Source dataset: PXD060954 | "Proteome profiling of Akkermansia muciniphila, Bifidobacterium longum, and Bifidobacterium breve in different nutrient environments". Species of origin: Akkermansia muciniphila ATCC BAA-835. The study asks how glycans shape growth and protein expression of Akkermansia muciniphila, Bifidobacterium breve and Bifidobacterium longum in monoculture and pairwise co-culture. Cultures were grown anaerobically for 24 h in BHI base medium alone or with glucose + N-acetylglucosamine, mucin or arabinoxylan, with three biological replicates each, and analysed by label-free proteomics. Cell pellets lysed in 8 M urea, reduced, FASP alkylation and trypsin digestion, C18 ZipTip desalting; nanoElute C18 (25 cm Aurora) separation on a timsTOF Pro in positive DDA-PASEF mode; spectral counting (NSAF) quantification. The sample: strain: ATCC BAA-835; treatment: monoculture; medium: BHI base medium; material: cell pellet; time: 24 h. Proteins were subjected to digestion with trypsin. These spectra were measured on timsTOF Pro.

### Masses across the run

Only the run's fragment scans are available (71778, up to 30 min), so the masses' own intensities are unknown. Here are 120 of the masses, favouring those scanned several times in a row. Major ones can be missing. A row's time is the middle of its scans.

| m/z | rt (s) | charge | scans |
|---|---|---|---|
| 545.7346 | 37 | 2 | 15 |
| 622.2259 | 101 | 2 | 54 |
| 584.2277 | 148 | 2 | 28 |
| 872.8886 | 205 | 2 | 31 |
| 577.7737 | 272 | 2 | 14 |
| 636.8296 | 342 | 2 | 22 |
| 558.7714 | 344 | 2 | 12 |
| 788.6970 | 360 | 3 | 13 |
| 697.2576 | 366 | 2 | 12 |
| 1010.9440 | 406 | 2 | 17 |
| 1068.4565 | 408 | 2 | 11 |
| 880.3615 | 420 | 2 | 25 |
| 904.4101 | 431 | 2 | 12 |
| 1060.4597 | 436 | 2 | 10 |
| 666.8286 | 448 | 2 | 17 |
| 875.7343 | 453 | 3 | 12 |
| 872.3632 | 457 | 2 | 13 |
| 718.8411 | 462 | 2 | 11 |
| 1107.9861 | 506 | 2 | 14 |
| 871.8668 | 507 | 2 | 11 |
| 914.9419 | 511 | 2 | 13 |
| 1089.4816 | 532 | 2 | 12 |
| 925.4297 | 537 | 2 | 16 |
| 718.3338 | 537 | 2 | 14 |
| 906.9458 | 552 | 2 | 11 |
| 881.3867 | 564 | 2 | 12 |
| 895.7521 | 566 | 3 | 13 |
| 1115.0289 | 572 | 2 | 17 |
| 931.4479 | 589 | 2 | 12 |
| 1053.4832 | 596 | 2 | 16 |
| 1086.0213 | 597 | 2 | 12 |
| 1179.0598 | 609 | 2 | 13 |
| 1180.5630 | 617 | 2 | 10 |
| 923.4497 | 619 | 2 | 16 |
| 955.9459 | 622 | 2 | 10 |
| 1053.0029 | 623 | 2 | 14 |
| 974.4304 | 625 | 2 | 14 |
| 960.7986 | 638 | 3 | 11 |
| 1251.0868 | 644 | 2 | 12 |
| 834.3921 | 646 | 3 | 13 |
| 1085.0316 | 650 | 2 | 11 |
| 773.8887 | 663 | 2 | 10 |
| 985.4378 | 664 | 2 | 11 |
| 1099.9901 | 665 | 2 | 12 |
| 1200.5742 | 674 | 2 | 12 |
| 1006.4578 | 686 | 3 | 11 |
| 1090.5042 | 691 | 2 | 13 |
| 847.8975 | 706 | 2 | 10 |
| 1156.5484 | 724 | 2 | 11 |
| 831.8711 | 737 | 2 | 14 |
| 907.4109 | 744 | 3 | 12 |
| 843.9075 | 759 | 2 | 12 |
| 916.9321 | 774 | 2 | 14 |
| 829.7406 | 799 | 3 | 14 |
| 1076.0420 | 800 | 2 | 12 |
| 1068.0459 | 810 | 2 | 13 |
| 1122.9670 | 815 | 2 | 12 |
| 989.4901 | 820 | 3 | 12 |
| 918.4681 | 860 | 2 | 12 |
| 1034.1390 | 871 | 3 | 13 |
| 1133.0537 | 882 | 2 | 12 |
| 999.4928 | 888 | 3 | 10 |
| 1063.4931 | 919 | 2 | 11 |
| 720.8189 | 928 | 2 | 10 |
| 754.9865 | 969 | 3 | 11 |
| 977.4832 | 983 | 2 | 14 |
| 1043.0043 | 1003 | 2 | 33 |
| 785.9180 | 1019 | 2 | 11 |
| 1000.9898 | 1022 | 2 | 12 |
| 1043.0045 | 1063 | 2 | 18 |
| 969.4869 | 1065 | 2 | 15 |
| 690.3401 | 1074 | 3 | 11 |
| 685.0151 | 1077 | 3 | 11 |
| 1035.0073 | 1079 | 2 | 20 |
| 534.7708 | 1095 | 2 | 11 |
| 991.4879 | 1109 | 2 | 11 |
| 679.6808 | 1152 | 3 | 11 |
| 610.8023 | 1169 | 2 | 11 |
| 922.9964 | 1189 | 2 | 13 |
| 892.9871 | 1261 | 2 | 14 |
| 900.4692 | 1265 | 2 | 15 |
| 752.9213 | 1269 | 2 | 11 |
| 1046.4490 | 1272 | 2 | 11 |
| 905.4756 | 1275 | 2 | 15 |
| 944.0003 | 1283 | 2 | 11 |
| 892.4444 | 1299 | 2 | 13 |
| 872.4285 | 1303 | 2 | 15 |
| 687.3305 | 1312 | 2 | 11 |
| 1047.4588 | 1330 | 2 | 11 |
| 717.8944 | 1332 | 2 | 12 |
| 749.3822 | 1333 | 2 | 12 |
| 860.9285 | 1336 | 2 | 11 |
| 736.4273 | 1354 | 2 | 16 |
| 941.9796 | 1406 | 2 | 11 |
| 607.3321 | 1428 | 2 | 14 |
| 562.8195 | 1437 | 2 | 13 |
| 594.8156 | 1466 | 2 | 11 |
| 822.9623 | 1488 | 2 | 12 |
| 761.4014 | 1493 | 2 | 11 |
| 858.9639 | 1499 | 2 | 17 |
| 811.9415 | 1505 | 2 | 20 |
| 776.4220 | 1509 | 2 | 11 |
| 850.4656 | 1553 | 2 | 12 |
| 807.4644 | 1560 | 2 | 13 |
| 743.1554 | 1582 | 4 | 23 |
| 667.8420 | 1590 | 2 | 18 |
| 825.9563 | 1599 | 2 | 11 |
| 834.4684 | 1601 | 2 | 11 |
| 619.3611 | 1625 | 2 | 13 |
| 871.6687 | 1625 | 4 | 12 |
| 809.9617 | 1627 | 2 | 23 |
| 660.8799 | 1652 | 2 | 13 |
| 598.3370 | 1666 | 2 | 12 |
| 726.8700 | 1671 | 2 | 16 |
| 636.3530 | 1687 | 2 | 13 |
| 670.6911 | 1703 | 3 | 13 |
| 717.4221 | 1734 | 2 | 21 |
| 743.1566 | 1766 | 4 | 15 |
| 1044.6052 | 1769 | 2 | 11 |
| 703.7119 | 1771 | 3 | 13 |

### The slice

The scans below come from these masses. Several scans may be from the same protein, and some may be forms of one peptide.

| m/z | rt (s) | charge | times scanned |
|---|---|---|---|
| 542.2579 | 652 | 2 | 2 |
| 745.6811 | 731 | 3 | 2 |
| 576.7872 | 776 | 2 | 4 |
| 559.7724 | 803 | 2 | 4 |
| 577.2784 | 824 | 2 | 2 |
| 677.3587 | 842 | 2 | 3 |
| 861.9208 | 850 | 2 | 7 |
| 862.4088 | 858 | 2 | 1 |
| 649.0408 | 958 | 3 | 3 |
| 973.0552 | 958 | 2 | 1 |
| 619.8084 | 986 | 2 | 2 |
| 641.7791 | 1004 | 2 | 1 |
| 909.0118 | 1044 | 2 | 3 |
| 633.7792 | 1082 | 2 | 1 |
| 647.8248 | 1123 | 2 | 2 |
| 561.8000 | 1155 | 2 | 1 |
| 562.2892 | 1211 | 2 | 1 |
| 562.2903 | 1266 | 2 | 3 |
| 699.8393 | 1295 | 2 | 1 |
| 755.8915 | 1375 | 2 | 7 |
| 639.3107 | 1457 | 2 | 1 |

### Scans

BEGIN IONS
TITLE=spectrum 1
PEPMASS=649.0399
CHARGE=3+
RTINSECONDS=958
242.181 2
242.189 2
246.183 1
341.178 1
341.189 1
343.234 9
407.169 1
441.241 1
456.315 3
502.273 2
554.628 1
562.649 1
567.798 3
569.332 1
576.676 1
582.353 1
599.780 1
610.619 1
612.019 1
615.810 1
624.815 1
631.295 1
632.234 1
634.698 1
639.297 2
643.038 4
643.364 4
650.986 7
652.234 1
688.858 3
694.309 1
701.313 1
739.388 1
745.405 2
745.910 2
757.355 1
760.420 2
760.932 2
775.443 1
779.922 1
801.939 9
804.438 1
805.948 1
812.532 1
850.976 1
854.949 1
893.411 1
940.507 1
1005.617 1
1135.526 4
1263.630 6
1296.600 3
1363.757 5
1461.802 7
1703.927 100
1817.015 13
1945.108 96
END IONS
Proposed sequence: KLPSGVTQEGHEIILPVK
P(correct): 99%
What each peak is: 1703.93 y16; 1945.11 prec; 1817.02 y17; 343.23 y3; 801.94 b15(2+); 1263.63 b12; 1363.76 y12; 643.04 prec-H2O(3+); 643.36 prec-NH3(3+); 456.32 y4; 688.86 b13(2+); 567.80 b11(2+); 745.91 b14(2+)+i; 760.42 y14(2+); 745.41 b14(2+); 242.19 b2; 1005.62 y9; 940.51 b9; 582.35 b6; 246.18 y2

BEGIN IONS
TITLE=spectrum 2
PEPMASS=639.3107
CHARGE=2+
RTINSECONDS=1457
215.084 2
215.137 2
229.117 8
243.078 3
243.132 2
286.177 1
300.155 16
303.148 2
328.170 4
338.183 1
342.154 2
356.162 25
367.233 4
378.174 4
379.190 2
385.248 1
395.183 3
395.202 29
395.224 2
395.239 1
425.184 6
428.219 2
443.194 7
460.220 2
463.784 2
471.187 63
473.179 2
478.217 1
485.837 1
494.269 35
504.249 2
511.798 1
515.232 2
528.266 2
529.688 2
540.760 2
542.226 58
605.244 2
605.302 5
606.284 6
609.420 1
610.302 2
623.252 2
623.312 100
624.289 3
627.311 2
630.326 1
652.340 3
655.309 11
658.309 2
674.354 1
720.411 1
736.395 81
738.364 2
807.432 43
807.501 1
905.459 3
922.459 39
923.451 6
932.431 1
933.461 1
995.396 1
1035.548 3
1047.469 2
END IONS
Proposed sequence: C[Pyro-carbamidomethyl]VLDAIEVGYR
P(correct): 75%
Other possibilities: other (25%)
What each peak is: 623.31 y5; 736.40 y6; 471.19 b4; 542.23 b5; 807.43 y7; 922.46 y8; 494.27 y4; 395.20 y3; 356.16 b3; 300.16 int(LDA); 655.31 b6; 229.12 int(LD); 443.19 a4; 606.28 y5-NH3; 605.30 y5-H2O; 328.17 a3; 378.17 y3-NH3; 243.08 b2; 1035.55 y9; 243.13 int(IE); 215.14 int(IE-CO); 215.08 a2; 627.31 a6; 338.18 y2

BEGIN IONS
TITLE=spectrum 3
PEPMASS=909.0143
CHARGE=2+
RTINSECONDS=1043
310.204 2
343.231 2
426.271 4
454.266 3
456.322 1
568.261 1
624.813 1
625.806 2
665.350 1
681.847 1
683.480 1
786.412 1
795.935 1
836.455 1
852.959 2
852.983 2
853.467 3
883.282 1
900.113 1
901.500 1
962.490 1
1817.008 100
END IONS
Against scan 1, this peptide measures about 128.08 Da lighter. The peaks in common include that scan's y3 and y4. Shifted by that mass, divided by the ion's charge: scan 1's b6 to 454.27 (b5 here), b13(2+) to 624.81 (b12(2+) here).
Proposed sequence: LPSGVTQEGHEIILPVK
P(correct): 90%
What each peak is: 1817.01 prec; 426.27 a5; 454.27 b5; 343.23 y3; 568.26 b11(2+); 456.32 y4; 786.41 b15(2+); 624.81 b12(2+); 665.35 b7-H2O

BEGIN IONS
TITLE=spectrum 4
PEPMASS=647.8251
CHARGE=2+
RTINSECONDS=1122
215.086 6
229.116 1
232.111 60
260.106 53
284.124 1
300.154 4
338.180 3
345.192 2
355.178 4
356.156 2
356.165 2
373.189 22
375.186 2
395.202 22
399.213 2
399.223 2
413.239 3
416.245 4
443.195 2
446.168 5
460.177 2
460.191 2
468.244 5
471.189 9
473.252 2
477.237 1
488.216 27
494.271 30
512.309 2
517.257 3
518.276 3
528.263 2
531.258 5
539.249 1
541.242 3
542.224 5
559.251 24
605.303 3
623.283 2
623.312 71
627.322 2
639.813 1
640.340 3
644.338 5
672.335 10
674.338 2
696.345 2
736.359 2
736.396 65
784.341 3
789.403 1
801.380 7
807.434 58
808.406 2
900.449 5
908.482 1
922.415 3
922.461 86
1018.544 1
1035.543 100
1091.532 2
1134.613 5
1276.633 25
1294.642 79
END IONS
Proposed sequence: C[Carbamidomethyl]VLDAIEVGYR
P(correct): 99%
What each peak is: 1035.54 y9; 922.46 y8; 1294.64 prec; 623.31 y5; 736.40 y6; 232.11 a2; 807.43 y7; 260.11 b2; 494.27 y4; 488.22 b4; 559.25 b5; 395.20 y3; 373.19 b3; 672.34 b6; 801.38 b7; 1134.61 y10; 531.26 a5; 900.45 b8; 644.34 a6; 300.15 int(LDA); 355.18 b3-H2O; 338.18 y2; 541.24 b5-H2O; 605.30 y5-H2O; 413.24 int(LDAI); 518.28 y9(2+); 345.19 a3; 399.22 int(VLDA); 229.12 int(LD)

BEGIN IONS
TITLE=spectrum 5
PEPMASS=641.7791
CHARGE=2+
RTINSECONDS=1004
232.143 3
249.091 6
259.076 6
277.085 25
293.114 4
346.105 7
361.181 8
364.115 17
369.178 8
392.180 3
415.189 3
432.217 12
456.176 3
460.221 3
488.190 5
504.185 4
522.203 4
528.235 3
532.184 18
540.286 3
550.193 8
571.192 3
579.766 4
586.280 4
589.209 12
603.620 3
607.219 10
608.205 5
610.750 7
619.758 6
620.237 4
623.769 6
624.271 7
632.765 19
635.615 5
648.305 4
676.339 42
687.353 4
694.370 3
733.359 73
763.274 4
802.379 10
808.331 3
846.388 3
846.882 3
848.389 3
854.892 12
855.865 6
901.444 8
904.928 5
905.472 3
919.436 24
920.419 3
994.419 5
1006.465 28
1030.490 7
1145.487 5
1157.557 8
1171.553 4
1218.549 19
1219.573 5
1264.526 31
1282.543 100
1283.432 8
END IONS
Proposed sequence: M[Oxidation]ESWGPFAEGR
P(correct): 99%
What each peak is: 1282.54 prec; 733.36 y7; 676.34 y6; 1006.47 y9; 277.09 b2; 919.44 y8; 632.77 prec-H2O(2+); 532.18 b4-H2O; 364.12 b3; 432.22 y4; 589.21 b5-H2O; 607.22 b5; 361.18 y3; 550.19 b4; 346.11 b3-H2O; 249.09 a2; 259.08 b2-H2O; 415.19 y4-NH3; 460.22 y8(2+)
Apparently also in the isolation window: IVENGITYEVDFAQGHK/3 at m/z 640.65, with 540.29 y5; 687.35 y6; 802.38 y7; 901.44 y8; 1030.49 y9

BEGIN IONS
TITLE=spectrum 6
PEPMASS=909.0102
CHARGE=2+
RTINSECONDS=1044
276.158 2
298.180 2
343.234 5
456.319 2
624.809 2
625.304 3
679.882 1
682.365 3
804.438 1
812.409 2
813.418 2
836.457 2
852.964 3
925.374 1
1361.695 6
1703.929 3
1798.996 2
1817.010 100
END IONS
The same precursor as scan 3 and at about the same time. The peaks in common include scan 3's b12(2+), y3 and y4.
Proposed sequence: LPSGVTQEGHEIILPVK
P(correct): 90%
What each peak is: 1817.01 prec; 1361.70 b13; 343.23 y3; 1703.93 y16; 456.32 y4; 298.18 b3; 812.41 b8; 624.81 b12(2+)

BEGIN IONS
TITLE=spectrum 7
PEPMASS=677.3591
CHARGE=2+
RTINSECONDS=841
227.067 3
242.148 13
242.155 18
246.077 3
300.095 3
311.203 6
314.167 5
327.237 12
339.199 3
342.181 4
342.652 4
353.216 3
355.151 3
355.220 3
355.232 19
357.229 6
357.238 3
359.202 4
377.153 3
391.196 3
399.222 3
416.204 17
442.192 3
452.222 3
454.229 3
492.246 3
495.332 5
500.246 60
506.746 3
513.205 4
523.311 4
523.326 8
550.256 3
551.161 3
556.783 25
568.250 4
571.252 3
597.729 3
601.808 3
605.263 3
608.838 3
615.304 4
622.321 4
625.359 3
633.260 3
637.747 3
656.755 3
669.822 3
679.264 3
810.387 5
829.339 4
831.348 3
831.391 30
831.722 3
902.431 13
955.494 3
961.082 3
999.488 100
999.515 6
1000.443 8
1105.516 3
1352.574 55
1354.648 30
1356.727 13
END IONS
Proposed sequence: GIALPAPSNSSPSR
P(correct): 90%
What each peak is: 999.49 y10; 500.25 y10(2+); 831.39 y8; 556.78 y11(2+); 355.23 b4; 416.20 y8(2+); 242.15 b3; 902.43 y9; 327.24 a4; 523.33 b6; 359.20 y3; 342.18 y3-NH3; 353.22 int(ALPA)

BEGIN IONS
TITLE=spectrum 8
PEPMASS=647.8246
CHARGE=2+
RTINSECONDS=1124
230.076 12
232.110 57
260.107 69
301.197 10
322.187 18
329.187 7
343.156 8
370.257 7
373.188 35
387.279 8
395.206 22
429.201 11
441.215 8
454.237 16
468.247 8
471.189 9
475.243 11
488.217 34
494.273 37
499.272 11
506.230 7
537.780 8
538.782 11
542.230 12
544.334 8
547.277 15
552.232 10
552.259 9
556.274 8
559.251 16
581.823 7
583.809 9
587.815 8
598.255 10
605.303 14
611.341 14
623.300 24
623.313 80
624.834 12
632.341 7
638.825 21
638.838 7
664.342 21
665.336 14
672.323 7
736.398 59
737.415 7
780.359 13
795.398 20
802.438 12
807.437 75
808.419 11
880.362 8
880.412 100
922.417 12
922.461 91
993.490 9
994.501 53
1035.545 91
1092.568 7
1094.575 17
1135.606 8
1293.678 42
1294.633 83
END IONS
Same precursor as scan 4 and at about the same time. The peaks in common include scan 4's b5, y3, y4, y5, y6, y7, y8 and y9.
Proposed sequence: C[Carbamidomethyl]VLDAIEVGYR
P(correct): 99%
What each peak is: 922.46 y8; 1035.55 y9; 623.31 y5; 807.44 y7; 260.11 b2; 736.40 y6; 232.11 a2; 494.27 y4; 373.19 b3; 488.22 b4; 395.21 y3; 638.83 prec-H2O(2+); 559.25 b5; 605.30 y5-H2O; 429.20 int(DAIE)

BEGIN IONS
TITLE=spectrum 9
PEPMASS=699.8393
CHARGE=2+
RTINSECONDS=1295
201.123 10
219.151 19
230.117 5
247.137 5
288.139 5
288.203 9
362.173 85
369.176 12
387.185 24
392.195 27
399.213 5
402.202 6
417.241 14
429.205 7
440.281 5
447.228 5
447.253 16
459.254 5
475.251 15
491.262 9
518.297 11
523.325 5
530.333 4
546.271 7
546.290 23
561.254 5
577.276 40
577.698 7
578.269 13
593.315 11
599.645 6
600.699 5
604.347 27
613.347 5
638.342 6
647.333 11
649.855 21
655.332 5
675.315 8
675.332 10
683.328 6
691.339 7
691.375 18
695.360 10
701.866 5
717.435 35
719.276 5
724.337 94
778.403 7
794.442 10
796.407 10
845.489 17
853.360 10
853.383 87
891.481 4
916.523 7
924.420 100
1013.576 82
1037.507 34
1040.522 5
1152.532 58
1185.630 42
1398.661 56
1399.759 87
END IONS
Proposed sequence: FVDLAEFC[Carbamidomethyl]EIR
P(correct): 99%
What each peak is: 924.42 y7; 724.34 y5; 853.38 y6; 362.17 b3; 1152.53 y9; 1398.66 prec; 577.28 y4; 1037.51 y8; 546.29 b5; 219.15 a2; 475.25 b4; 417.24 y3; 647.33 a6; 518.30 a5; 675.33 b6; 288.20 y2

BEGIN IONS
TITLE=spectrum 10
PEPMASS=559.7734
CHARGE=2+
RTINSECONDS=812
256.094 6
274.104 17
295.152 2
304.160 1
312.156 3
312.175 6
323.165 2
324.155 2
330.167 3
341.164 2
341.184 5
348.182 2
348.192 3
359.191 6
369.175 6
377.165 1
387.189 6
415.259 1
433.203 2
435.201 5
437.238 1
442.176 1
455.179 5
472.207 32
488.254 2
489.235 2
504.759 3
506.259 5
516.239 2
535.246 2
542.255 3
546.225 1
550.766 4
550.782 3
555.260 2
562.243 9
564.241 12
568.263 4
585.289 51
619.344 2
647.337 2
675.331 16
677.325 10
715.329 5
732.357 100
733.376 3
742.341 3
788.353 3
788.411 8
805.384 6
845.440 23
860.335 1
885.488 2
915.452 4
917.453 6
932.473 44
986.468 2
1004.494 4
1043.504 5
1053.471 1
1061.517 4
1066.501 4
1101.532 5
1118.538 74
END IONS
Proposed sequence: GESLFLC[Carbamidomethyl]HR
P(correct): 99%
What each peak is: 732.36 y5; 1118.54 prec; 585.29 y4; 932.47 y7; 472.21 y3; 845.44 y6; 274.10 b3; 387.19 b4; 359.19 a4; 312.18 y2; 369.18 b4-H2O; 256.09 b3-H2O; 455.18 y3-NH3; 715.33 y5-NH3; 1043.50 y8-H2O; 915.45 y7-NH3; 550.77 prec-H2O(2+); 568.26 y4-NH3; 1061.52 y8; 348.19 int(SLF); 330.17 int(ESL); 312.16 int(ESL-H2O); 647.34 b6; 295.15 y2-NH3; 619.34 a6; 516.24 b5-H2O

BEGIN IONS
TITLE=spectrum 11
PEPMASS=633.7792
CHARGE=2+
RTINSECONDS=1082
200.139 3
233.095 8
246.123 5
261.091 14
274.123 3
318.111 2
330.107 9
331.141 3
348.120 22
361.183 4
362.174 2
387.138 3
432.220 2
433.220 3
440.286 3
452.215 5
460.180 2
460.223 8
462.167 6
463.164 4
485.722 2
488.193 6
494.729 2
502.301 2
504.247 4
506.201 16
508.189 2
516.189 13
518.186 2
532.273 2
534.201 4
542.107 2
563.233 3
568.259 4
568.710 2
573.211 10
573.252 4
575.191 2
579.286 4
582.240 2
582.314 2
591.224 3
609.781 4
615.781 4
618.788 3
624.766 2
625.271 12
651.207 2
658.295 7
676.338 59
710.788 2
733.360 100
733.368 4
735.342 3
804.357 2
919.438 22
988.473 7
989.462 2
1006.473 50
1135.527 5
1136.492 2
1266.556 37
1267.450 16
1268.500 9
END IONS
Relative to scan 5, the neutral mass is about 16.00 Da lighter. The peaks in common include scan 5's y3, y4, y6, y7, y8, y8(2+) and y9. Moved by the same mass: that scan's b2 to 261.09, b3 to 348.12, b4 to 534.20, b5 to 591.22.
Proposed sequence: MESWGPFAEGR
P(correct): 99%
What each peak is: 733.36 y7; 676.34 y6; 1006.47 y9; 1266.56 prec; 919.44 y8; 348.12 b3; 261.09 b2; 516.19 b4-H2O; 625.27 prec-NH3(2+); 573.21 b5-H2O; 330.11 b3-H2O; 233.10 a2; 460.22 y8(2+); 988.47 y9-H2O; 1135.53 y10; 534.20 b4; 579.29 y5; 361.18 y3; 568.26 y10(2+); 591.22 b5; 331.14 int(SWG); 460.18 int(ESWG); 989.46 y9-NH3; 432.22 y4; 494.73 y9-H2O(2+); 624.77 prec-H2O(2+)

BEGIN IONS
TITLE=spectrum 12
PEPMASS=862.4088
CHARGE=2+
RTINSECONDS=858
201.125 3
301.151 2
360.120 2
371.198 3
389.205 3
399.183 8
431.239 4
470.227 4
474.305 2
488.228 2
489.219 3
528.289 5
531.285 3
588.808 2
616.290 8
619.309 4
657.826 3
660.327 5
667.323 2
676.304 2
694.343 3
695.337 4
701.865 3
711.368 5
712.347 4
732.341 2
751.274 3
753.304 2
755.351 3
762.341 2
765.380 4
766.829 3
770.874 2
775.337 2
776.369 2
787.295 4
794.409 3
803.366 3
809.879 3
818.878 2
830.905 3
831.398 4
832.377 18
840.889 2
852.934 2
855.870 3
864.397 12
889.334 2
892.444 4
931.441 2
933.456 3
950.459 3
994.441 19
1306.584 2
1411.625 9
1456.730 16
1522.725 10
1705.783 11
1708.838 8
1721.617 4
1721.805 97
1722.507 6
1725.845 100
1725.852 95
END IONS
Proposed sequence: SIDTAQIYGN[Deamidated]EEAVGR
P(correct): 65%
Other possibilities: SIDTAQIYGNEEAVGR picked at isotope +1 (5%); other (30%)
What each peak is (top candidate): 832.38 y8; 399.18 b4-H2O; 616.29 b6; 660.33 y6; 711.37 b7-H2O; 470.23 b5-H2O; 892.44 b8; 712.35 b7-NH3; 531.29 y5; 489.22 y9-H2O(2+); 809.88 y15-H2O(2+); 201.13 b2; 931.44 b9-H2O; 762.34 y14(2+); 818.88 y15(2+); 488.23 b5

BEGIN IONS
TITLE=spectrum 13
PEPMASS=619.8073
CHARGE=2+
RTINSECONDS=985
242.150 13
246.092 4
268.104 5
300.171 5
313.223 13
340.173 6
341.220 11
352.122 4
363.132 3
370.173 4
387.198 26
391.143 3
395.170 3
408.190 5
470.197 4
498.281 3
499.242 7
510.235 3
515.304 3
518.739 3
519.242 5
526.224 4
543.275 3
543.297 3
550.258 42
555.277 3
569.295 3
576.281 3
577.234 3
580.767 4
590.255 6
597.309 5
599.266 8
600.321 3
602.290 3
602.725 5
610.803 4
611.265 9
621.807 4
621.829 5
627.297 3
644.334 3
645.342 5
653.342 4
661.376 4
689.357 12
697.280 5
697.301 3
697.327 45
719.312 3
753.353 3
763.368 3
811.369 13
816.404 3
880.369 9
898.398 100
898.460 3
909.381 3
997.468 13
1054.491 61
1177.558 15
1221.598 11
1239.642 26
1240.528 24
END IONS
Proposed sequence: AIGVSNFYPDR
P(correct): 99%
What each peak is: 898.40 y7; 1054.49 y9; 697.33 y5; 550.26 y4; 387.20 y3; 313.22 a4; 997.47 y8; 242.15 b3; 811.37 y6; 689.36 b7; 341.22 b4; 499.24 y8(2+); 408.19 int(FYP); 519.24 y9-NH3(2+); 370.17 y3-NH3; 610.80 prec-H2O(2+); 518.74 y9-H2O(2+)

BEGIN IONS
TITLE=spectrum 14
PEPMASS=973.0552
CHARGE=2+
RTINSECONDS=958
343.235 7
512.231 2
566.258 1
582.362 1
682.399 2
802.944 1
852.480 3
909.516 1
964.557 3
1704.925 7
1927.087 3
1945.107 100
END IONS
Proposed sequence: KLPSGVTQEGHEIILPVK
P(correct): 60%
Other possibilities: other (40%)
What each peak is: 1945.11 prec; 343.24 y3; 852.48 y16(2+); 964.56 prec-NH3(2+); 582.36 b6

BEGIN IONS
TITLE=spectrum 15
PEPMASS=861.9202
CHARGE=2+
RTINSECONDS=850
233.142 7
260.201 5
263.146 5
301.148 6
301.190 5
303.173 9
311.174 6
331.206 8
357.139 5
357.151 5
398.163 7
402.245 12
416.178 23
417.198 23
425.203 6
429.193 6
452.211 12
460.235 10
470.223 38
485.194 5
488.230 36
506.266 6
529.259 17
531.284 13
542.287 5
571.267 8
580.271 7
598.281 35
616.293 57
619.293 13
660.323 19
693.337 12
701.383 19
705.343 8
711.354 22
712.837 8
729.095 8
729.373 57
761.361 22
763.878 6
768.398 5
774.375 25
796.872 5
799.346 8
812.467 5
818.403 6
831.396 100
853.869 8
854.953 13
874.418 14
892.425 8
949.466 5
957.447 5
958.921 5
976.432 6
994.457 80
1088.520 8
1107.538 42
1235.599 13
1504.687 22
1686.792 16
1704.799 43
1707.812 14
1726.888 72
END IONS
Proposed sequence: SIDTAQIYGNEEAVGR
P(correct): 99%
What each peak is: 831.40 y8; 994.46 y9; 616.29 b6; 729.37 b7; 1107.54 y10; 470.22 b5-H2O; 488.23 b5; 598.28 b6-H2O; 774.38 y7; 416.18 int(DTAQ); 417.20 b4; 1504.69 y14-H2O; 711.35 b7-H2O; 701.38 a7; 660.32 y6; 874.42 b8-H2O; 531.28 y5; 1235.60 y11; 402.25 y4; 892.43 b8; 331.21 y3; 301.15 int(TAQ); 818.40 y15(2+); 976.43 y9-H2O; 949.47 b9

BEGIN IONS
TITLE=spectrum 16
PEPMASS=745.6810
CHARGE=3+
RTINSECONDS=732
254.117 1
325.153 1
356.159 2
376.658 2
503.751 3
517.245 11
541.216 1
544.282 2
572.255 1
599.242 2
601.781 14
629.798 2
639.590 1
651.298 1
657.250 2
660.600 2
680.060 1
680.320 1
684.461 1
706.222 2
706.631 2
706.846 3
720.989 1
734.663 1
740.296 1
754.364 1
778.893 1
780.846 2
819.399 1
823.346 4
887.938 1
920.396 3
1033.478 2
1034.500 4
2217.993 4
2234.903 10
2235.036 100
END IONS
Proposed sequence: unidentified

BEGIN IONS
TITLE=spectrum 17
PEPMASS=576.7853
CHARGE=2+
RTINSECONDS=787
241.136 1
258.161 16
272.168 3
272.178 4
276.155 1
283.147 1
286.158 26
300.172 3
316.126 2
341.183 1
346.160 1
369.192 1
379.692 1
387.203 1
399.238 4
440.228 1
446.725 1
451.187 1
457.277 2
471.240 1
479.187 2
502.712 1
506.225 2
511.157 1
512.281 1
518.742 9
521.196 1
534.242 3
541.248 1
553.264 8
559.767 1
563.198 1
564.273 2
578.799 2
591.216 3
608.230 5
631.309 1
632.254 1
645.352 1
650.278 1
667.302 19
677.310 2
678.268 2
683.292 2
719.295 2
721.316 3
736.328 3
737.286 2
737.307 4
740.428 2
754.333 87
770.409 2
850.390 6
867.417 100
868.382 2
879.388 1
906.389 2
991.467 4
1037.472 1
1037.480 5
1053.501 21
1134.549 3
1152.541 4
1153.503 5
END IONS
Proposed sequence: VWISNGGYEK
P(correct): 99%
What each peak is: 867.42 y8; 754.33 y7; 286.16 b2; 1053.50 y9; 667.30 y6; 258.16 a2; 518.74 y9-NH3(2+); 553.26 y5; 850.39 y8-NH3; 737.31 y7-NH3; 399.24 b3; 300.17 int(WI); 736.33 y7-H2O; 316.13 int(SNGG); 650.28 y6-NH3; 369.19 int(WIS-H2O); 276.16 y2; 387.20 int(WIS)

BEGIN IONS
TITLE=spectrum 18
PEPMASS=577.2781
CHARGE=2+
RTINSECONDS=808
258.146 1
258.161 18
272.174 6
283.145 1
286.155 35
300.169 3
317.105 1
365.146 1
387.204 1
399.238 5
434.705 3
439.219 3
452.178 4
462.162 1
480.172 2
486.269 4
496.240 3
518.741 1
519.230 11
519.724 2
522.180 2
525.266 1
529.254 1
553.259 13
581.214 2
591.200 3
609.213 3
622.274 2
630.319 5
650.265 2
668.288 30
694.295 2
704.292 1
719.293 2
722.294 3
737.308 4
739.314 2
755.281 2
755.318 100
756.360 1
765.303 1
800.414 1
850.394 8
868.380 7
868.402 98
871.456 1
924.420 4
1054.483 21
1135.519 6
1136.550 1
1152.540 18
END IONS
Against scan 17, this peptide measures about 0.99 Da heavier. Recurring here: scan 17's b2, b3 and y5. Shifted by that mass: that scan's y6 to 668.29, y7 to 755.32, y8 to 868.40, y9 to 1054.48.
Proposed sequence: VWISN[Deamidated]GGYEK
P(correct): 99%
What each peak is: 755.32 y7; 868.40 y8; 286.16 b2; 668.29 y6; 1054.48 y9; 258.16 a2; 553.26 y5; 519.23 y9-NH3(2+); 850.39 y8-H2O; 272.17 int(WI-CO); 399.24 b3; 737.31 y7-H2O; 486.27 b4; 496.24 y4; 434.71 y8(2+); 300.17 int(WI); 439.22 y3; 518.74 y9-H2O(2+); 258.15 y2-H2O; 387.20 int(WIS)

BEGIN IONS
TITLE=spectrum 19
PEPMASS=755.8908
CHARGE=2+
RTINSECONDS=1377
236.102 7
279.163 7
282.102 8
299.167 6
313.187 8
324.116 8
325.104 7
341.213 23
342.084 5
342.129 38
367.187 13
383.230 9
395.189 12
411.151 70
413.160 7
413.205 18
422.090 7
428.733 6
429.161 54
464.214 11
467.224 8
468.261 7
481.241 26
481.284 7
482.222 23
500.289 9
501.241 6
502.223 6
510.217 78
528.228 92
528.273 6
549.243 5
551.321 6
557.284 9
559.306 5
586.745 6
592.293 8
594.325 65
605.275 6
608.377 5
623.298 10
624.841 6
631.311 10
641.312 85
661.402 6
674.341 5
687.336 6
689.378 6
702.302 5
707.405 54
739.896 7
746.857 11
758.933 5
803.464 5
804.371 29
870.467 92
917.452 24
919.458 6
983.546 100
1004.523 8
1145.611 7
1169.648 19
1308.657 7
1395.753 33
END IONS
Proposed sequence: DPESVLYLINYGK
P(correct): 99%
What each peak is: 983.55 y8; 528.23 b5; 870.47 y7; 641.31 b6; 510.22 b5-H2O; 411.15 b4-H2O; 594.33 y5; 429.16 b4; 707.41 y6; 342.13 b3; 1395.75 y12; 804.37 b7; 481.24 y4; 917.45 b8; 1169.65 y10; 464.21 y4-NH3; 623.30 b6-H2O; 324.12 b3-H2O; 689.38 y12-H2O(2+)

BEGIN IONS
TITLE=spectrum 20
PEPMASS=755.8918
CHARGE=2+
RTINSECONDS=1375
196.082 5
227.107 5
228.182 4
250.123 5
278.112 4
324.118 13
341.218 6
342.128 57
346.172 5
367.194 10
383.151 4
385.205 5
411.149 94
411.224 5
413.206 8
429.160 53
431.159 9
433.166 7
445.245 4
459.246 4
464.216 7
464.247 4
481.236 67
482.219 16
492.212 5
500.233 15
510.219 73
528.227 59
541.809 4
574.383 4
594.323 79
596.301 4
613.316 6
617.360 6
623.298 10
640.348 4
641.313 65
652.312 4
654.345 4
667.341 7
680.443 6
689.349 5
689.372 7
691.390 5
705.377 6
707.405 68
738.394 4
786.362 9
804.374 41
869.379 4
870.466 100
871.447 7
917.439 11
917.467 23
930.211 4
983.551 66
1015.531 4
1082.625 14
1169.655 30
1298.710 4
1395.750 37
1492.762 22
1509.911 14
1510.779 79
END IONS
The same precursor as scan 19 and at about the same time. Recurring here: scan 19's b8, y4, y5, y6, y7, y8, y10 and y12.
Proposed sequence: DPESVLYLINYGK
P(correct): 99%
What each peak is: 870.47 y7; 411.15 b4-H2O; 1510.78 prec; 594.32 y5; 510.22 b5-H2O; 707.41 y6; 481.24 y4; 983.55 y8; 641.31 b6; 528.23 b5; 342.13 b3; 429.16 b4; 804.37 b7; 1395.75 y12; 1169.66 y10; 917.47 b8; 500.23 a5; 1082.63 y9; 324.12 b3-H2O; 367.19 y3; 623.30 b6-H2O; 786.36 b7-H2O; 689.37 y12-H2O(2+); 464.22 y4-NH3; 341.22 int(LIN); 613.32 a6; 689.35 int(PESVLY); 1298.71 y11; 541.81 y9(2+); 278.11 int(NY)

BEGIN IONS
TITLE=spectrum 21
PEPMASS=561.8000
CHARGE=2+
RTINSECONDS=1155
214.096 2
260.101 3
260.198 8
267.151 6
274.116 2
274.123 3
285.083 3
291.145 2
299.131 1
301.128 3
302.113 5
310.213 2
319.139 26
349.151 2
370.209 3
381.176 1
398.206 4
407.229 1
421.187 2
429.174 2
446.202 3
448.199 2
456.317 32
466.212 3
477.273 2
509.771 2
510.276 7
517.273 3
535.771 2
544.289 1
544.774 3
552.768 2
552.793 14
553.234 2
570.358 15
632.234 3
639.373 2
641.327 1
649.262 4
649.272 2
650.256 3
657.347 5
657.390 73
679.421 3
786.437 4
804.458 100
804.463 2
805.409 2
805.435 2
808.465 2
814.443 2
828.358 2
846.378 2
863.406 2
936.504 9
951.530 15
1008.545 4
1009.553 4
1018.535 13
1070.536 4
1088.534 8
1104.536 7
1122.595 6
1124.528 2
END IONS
Proposed sequence: NGFFSNPVLK
P(correct): 99%
What each peak is: 657.39 y6; 456.32 y4; 319.14 b3; 570.36 y5; 951.53 y8; 552.79 prec-H2O(2+); 260.20 y2; 1122.60 prec; 302.11 b3-NH3; 1009.55 y9+i; 1008.55 y9; 786.44 y7-H2O; 650.26 b6-NH3; 446.20 int(FSNP); 301.13 b3-H2O; 466.21 b4; 310.21 int(PVL); 804.46 y7; 349.15 int(FSN); 649.27 b6-H2O; 863.41 b8; 846.38 b8-NH3; 639.37 y6-H2O; 291.15 a3; 448.20 b4-H2O; 553.23 b5

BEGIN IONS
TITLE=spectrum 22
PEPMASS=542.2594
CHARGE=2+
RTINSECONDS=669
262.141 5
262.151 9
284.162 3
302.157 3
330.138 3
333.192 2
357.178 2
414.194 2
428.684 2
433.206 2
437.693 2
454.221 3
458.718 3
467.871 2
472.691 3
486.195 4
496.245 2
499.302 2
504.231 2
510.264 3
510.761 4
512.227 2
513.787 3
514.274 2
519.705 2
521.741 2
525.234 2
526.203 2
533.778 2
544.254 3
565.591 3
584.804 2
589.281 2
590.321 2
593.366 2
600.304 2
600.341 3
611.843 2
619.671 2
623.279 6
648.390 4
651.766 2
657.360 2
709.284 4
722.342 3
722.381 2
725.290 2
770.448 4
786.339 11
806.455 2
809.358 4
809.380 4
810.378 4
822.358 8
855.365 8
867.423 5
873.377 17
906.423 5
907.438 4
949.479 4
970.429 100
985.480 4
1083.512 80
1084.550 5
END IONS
Proposed sequence: IPSYM[Oxidation]VDSR
P(correct): 99%
What each peak is: 970.43 y8; 1083.51 prec; 873.38 y7; 786.34 y6; 262.15 y2; 855.37 y7-H2O; 822.36 b7; 623.28 y5; 709.28 int(PSYM[Oxidation]VD); 809.38 y7-CH4SO; 722.34 y6-CH4SO; 510.26 prec-CH4SO(2+); 428.68 y7-NH3(2+)

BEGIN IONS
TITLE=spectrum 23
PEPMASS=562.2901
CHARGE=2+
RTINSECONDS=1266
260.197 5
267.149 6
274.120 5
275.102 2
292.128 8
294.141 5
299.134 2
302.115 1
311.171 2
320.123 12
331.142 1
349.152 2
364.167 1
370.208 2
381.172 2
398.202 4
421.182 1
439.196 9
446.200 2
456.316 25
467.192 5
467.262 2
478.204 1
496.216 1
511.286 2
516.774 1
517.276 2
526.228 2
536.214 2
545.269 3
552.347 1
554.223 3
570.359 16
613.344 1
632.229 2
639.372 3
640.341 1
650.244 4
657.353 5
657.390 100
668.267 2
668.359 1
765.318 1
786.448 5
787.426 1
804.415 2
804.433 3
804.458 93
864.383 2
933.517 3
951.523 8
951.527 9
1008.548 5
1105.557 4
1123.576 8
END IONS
Against scan 21, this peptide measures about 0.98 Da heavier. Shared peaks include that scan's y2, y4, y5, y6, y7, y8 and y9. Moved by the same mass: scan 21's b3 to 320.12, b4 to 467.19, b5 to 554.22, b8 to 864.38.
Proposed sequence: N[Deamidated]GFFSNPVLK
P(correct): 99%
What each peak is: 657.39 y6; 804.46 y7; 456.32 y4; 570.36 y5; 320.12 b3; 439.20 a4; 951.53 y8; 1123.58 prec; 292.13 a3; 786.45 y7-H2O; 260.20 y2; 467.19 b4; 1008.55 y9; 398.20 int(SNPV); 554.22 b5; 933.52 y8-H2O; 299.13 int(SNP); 668.27 b6; 864.38 b8; 526.23 a5; 446.20 int(FSNP); 311.17 int(NPV); 536.21 b5-H2O; 467.26 y8-H2O(2+); 349.15 int(FSN); 787.43 y7-NH3; 331.14 int(FSN-H2O); 496.22 int(FFSN); 302.12 b3-H2O; 765.32 b7

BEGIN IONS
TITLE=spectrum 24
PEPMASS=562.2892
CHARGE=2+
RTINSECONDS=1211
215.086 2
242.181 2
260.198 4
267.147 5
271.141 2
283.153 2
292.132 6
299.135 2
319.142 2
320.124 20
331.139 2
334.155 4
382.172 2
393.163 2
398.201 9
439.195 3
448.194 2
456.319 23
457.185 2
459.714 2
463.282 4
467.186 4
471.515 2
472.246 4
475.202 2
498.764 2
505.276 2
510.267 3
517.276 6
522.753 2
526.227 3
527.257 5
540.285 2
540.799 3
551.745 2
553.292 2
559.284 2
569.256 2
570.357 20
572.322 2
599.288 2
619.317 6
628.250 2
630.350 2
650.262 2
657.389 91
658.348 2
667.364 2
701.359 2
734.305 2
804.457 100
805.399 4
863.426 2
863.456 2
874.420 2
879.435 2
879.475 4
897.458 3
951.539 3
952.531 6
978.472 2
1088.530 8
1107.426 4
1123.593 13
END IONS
Same precursor as scan 23. The peaks in common include scan 23's b3, b4, y2, y4, y5, y6, y7 and y8.
Proposed sequence: N[Deamidated]GFFSNPVLK
P(correct): 95%
What each peak is: 804.46 y7; 657.39 y6; 456.32 y4; 570.36 y5; 320.12 b3; 398.20 int(SNPV); 292.13 a3; 260.20 y2; 467.19 b4; 439.20 a4; 951.54 y8; 299.14 int(SNP); 382.17 int(FFS); 650.26 b6-H2O; 553.29 prec-H2O(2+)

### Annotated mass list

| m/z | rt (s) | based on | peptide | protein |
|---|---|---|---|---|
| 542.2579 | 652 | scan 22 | IPSYM[Oxidation]VDSR | AsmA-like C-terminal domain-containing protein (B2UM15) |
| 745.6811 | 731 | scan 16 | unknown | - |
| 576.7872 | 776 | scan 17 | VWISNGGYEK | 2,5-didehydrogluconate reductase (B2UN07) |
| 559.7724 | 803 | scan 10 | GESLFLC[Carbamidomethyl]HR | 2,5-didehydrogluconate reductase (B2UN07) |
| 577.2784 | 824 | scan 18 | VWISN[Deamidated]GGYEK | 2,5-didehydrogluconate reductase (B2UN07) |
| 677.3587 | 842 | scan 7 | GIALPAPSNSSPSR | AsmA-like C-terminal domain-containing protein (B2UM15) |
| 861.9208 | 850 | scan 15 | SIDTAQIYGNEEAVGR | 2,5-didehydrogluconate reductase (B2UN07) |
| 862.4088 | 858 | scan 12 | SIDTAQIYGN[Deamidated]EEAVGR (uncertain) | 2,5-didehydrogluconate reductase (B2UN07), if the peptide is right |
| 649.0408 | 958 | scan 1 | KLPSGVTQEGHEIILPVK | AsmA-like C-terminal domain-containing protein (B2UM15) |
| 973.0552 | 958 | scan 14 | KLPSGVTQEGHEIILPVK (uncertain) | AsmA-like C-terminal domain-containing protein (B2UM15), if the peptide is right |
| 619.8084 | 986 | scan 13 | AIGVSNFYPDR | 2,5-didehydrogluconate reductase (B2UN07) |
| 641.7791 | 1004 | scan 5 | M[Oxidation]ESWGPFAEGR | 2,5-didehydrogluconate reductase (B2UN07) |
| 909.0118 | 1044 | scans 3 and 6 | LPSGVTQEGHEIILPVK | AsmA-like C-terminal domain-containing protein (B2UM15) |
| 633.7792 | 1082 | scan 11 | MESWGPFAEGR | 2,5-didehydrogluconate reductase (B2UN07) |
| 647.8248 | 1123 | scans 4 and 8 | C[Carbamidomethyl]VLDAIEVGYR | 2,5-didehydrogluconate reductase (B2UN07) |
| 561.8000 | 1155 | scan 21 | NGFFSNPVLK | 2,5-didehydrogluconate reductase (B2UN07) |
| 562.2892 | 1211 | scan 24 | N[Deamidated]GFFSNPVLK | 2,5-didehydrogluconate reductase (B2UN07) |
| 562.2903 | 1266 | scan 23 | N[Deamidated]GFFSNPVLK | 2,5-didehydrogluconate reductase (B2UN07) |
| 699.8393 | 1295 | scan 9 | FVDLAEFC[Carbamidomethyl]EIR | 2,5-didehydrogluconate reductase (B2UN07) |
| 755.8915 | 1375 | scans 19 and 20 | DPESVLYLINYGK | 2,5-didehydrogluconate reductase (B2UN07) |
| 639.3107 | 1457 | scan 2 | C[Pyro-carbamidomethyl]VLDAIEVGYR (uncertain) | 2,5-didehydrogluconate reductase (B2UN07), if the peptide is right |

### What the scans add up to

- Scans 1, 3, 6, 7 and 22: 4 peptides of AsmA-like C-terminal domain-containing protein (Amuc_1639, B2UM15). These scans cover residues 446-472 and 507-520 of its 527 residues. Scan 14 may belong here too.
- Scans 4, 5, 8, 9, 10, 11, 13, 15, 17, 18, 19, 20, 21, 23 and 24: 9 peptides of 2,5-didehydrogluconate reductase (Amuc_1800, B2UN07). These scans cover residues 31-57, 75-84, 131-152, 180-200 and 260-281 of its 282 residues. Scans 2 and 12 may belong here too.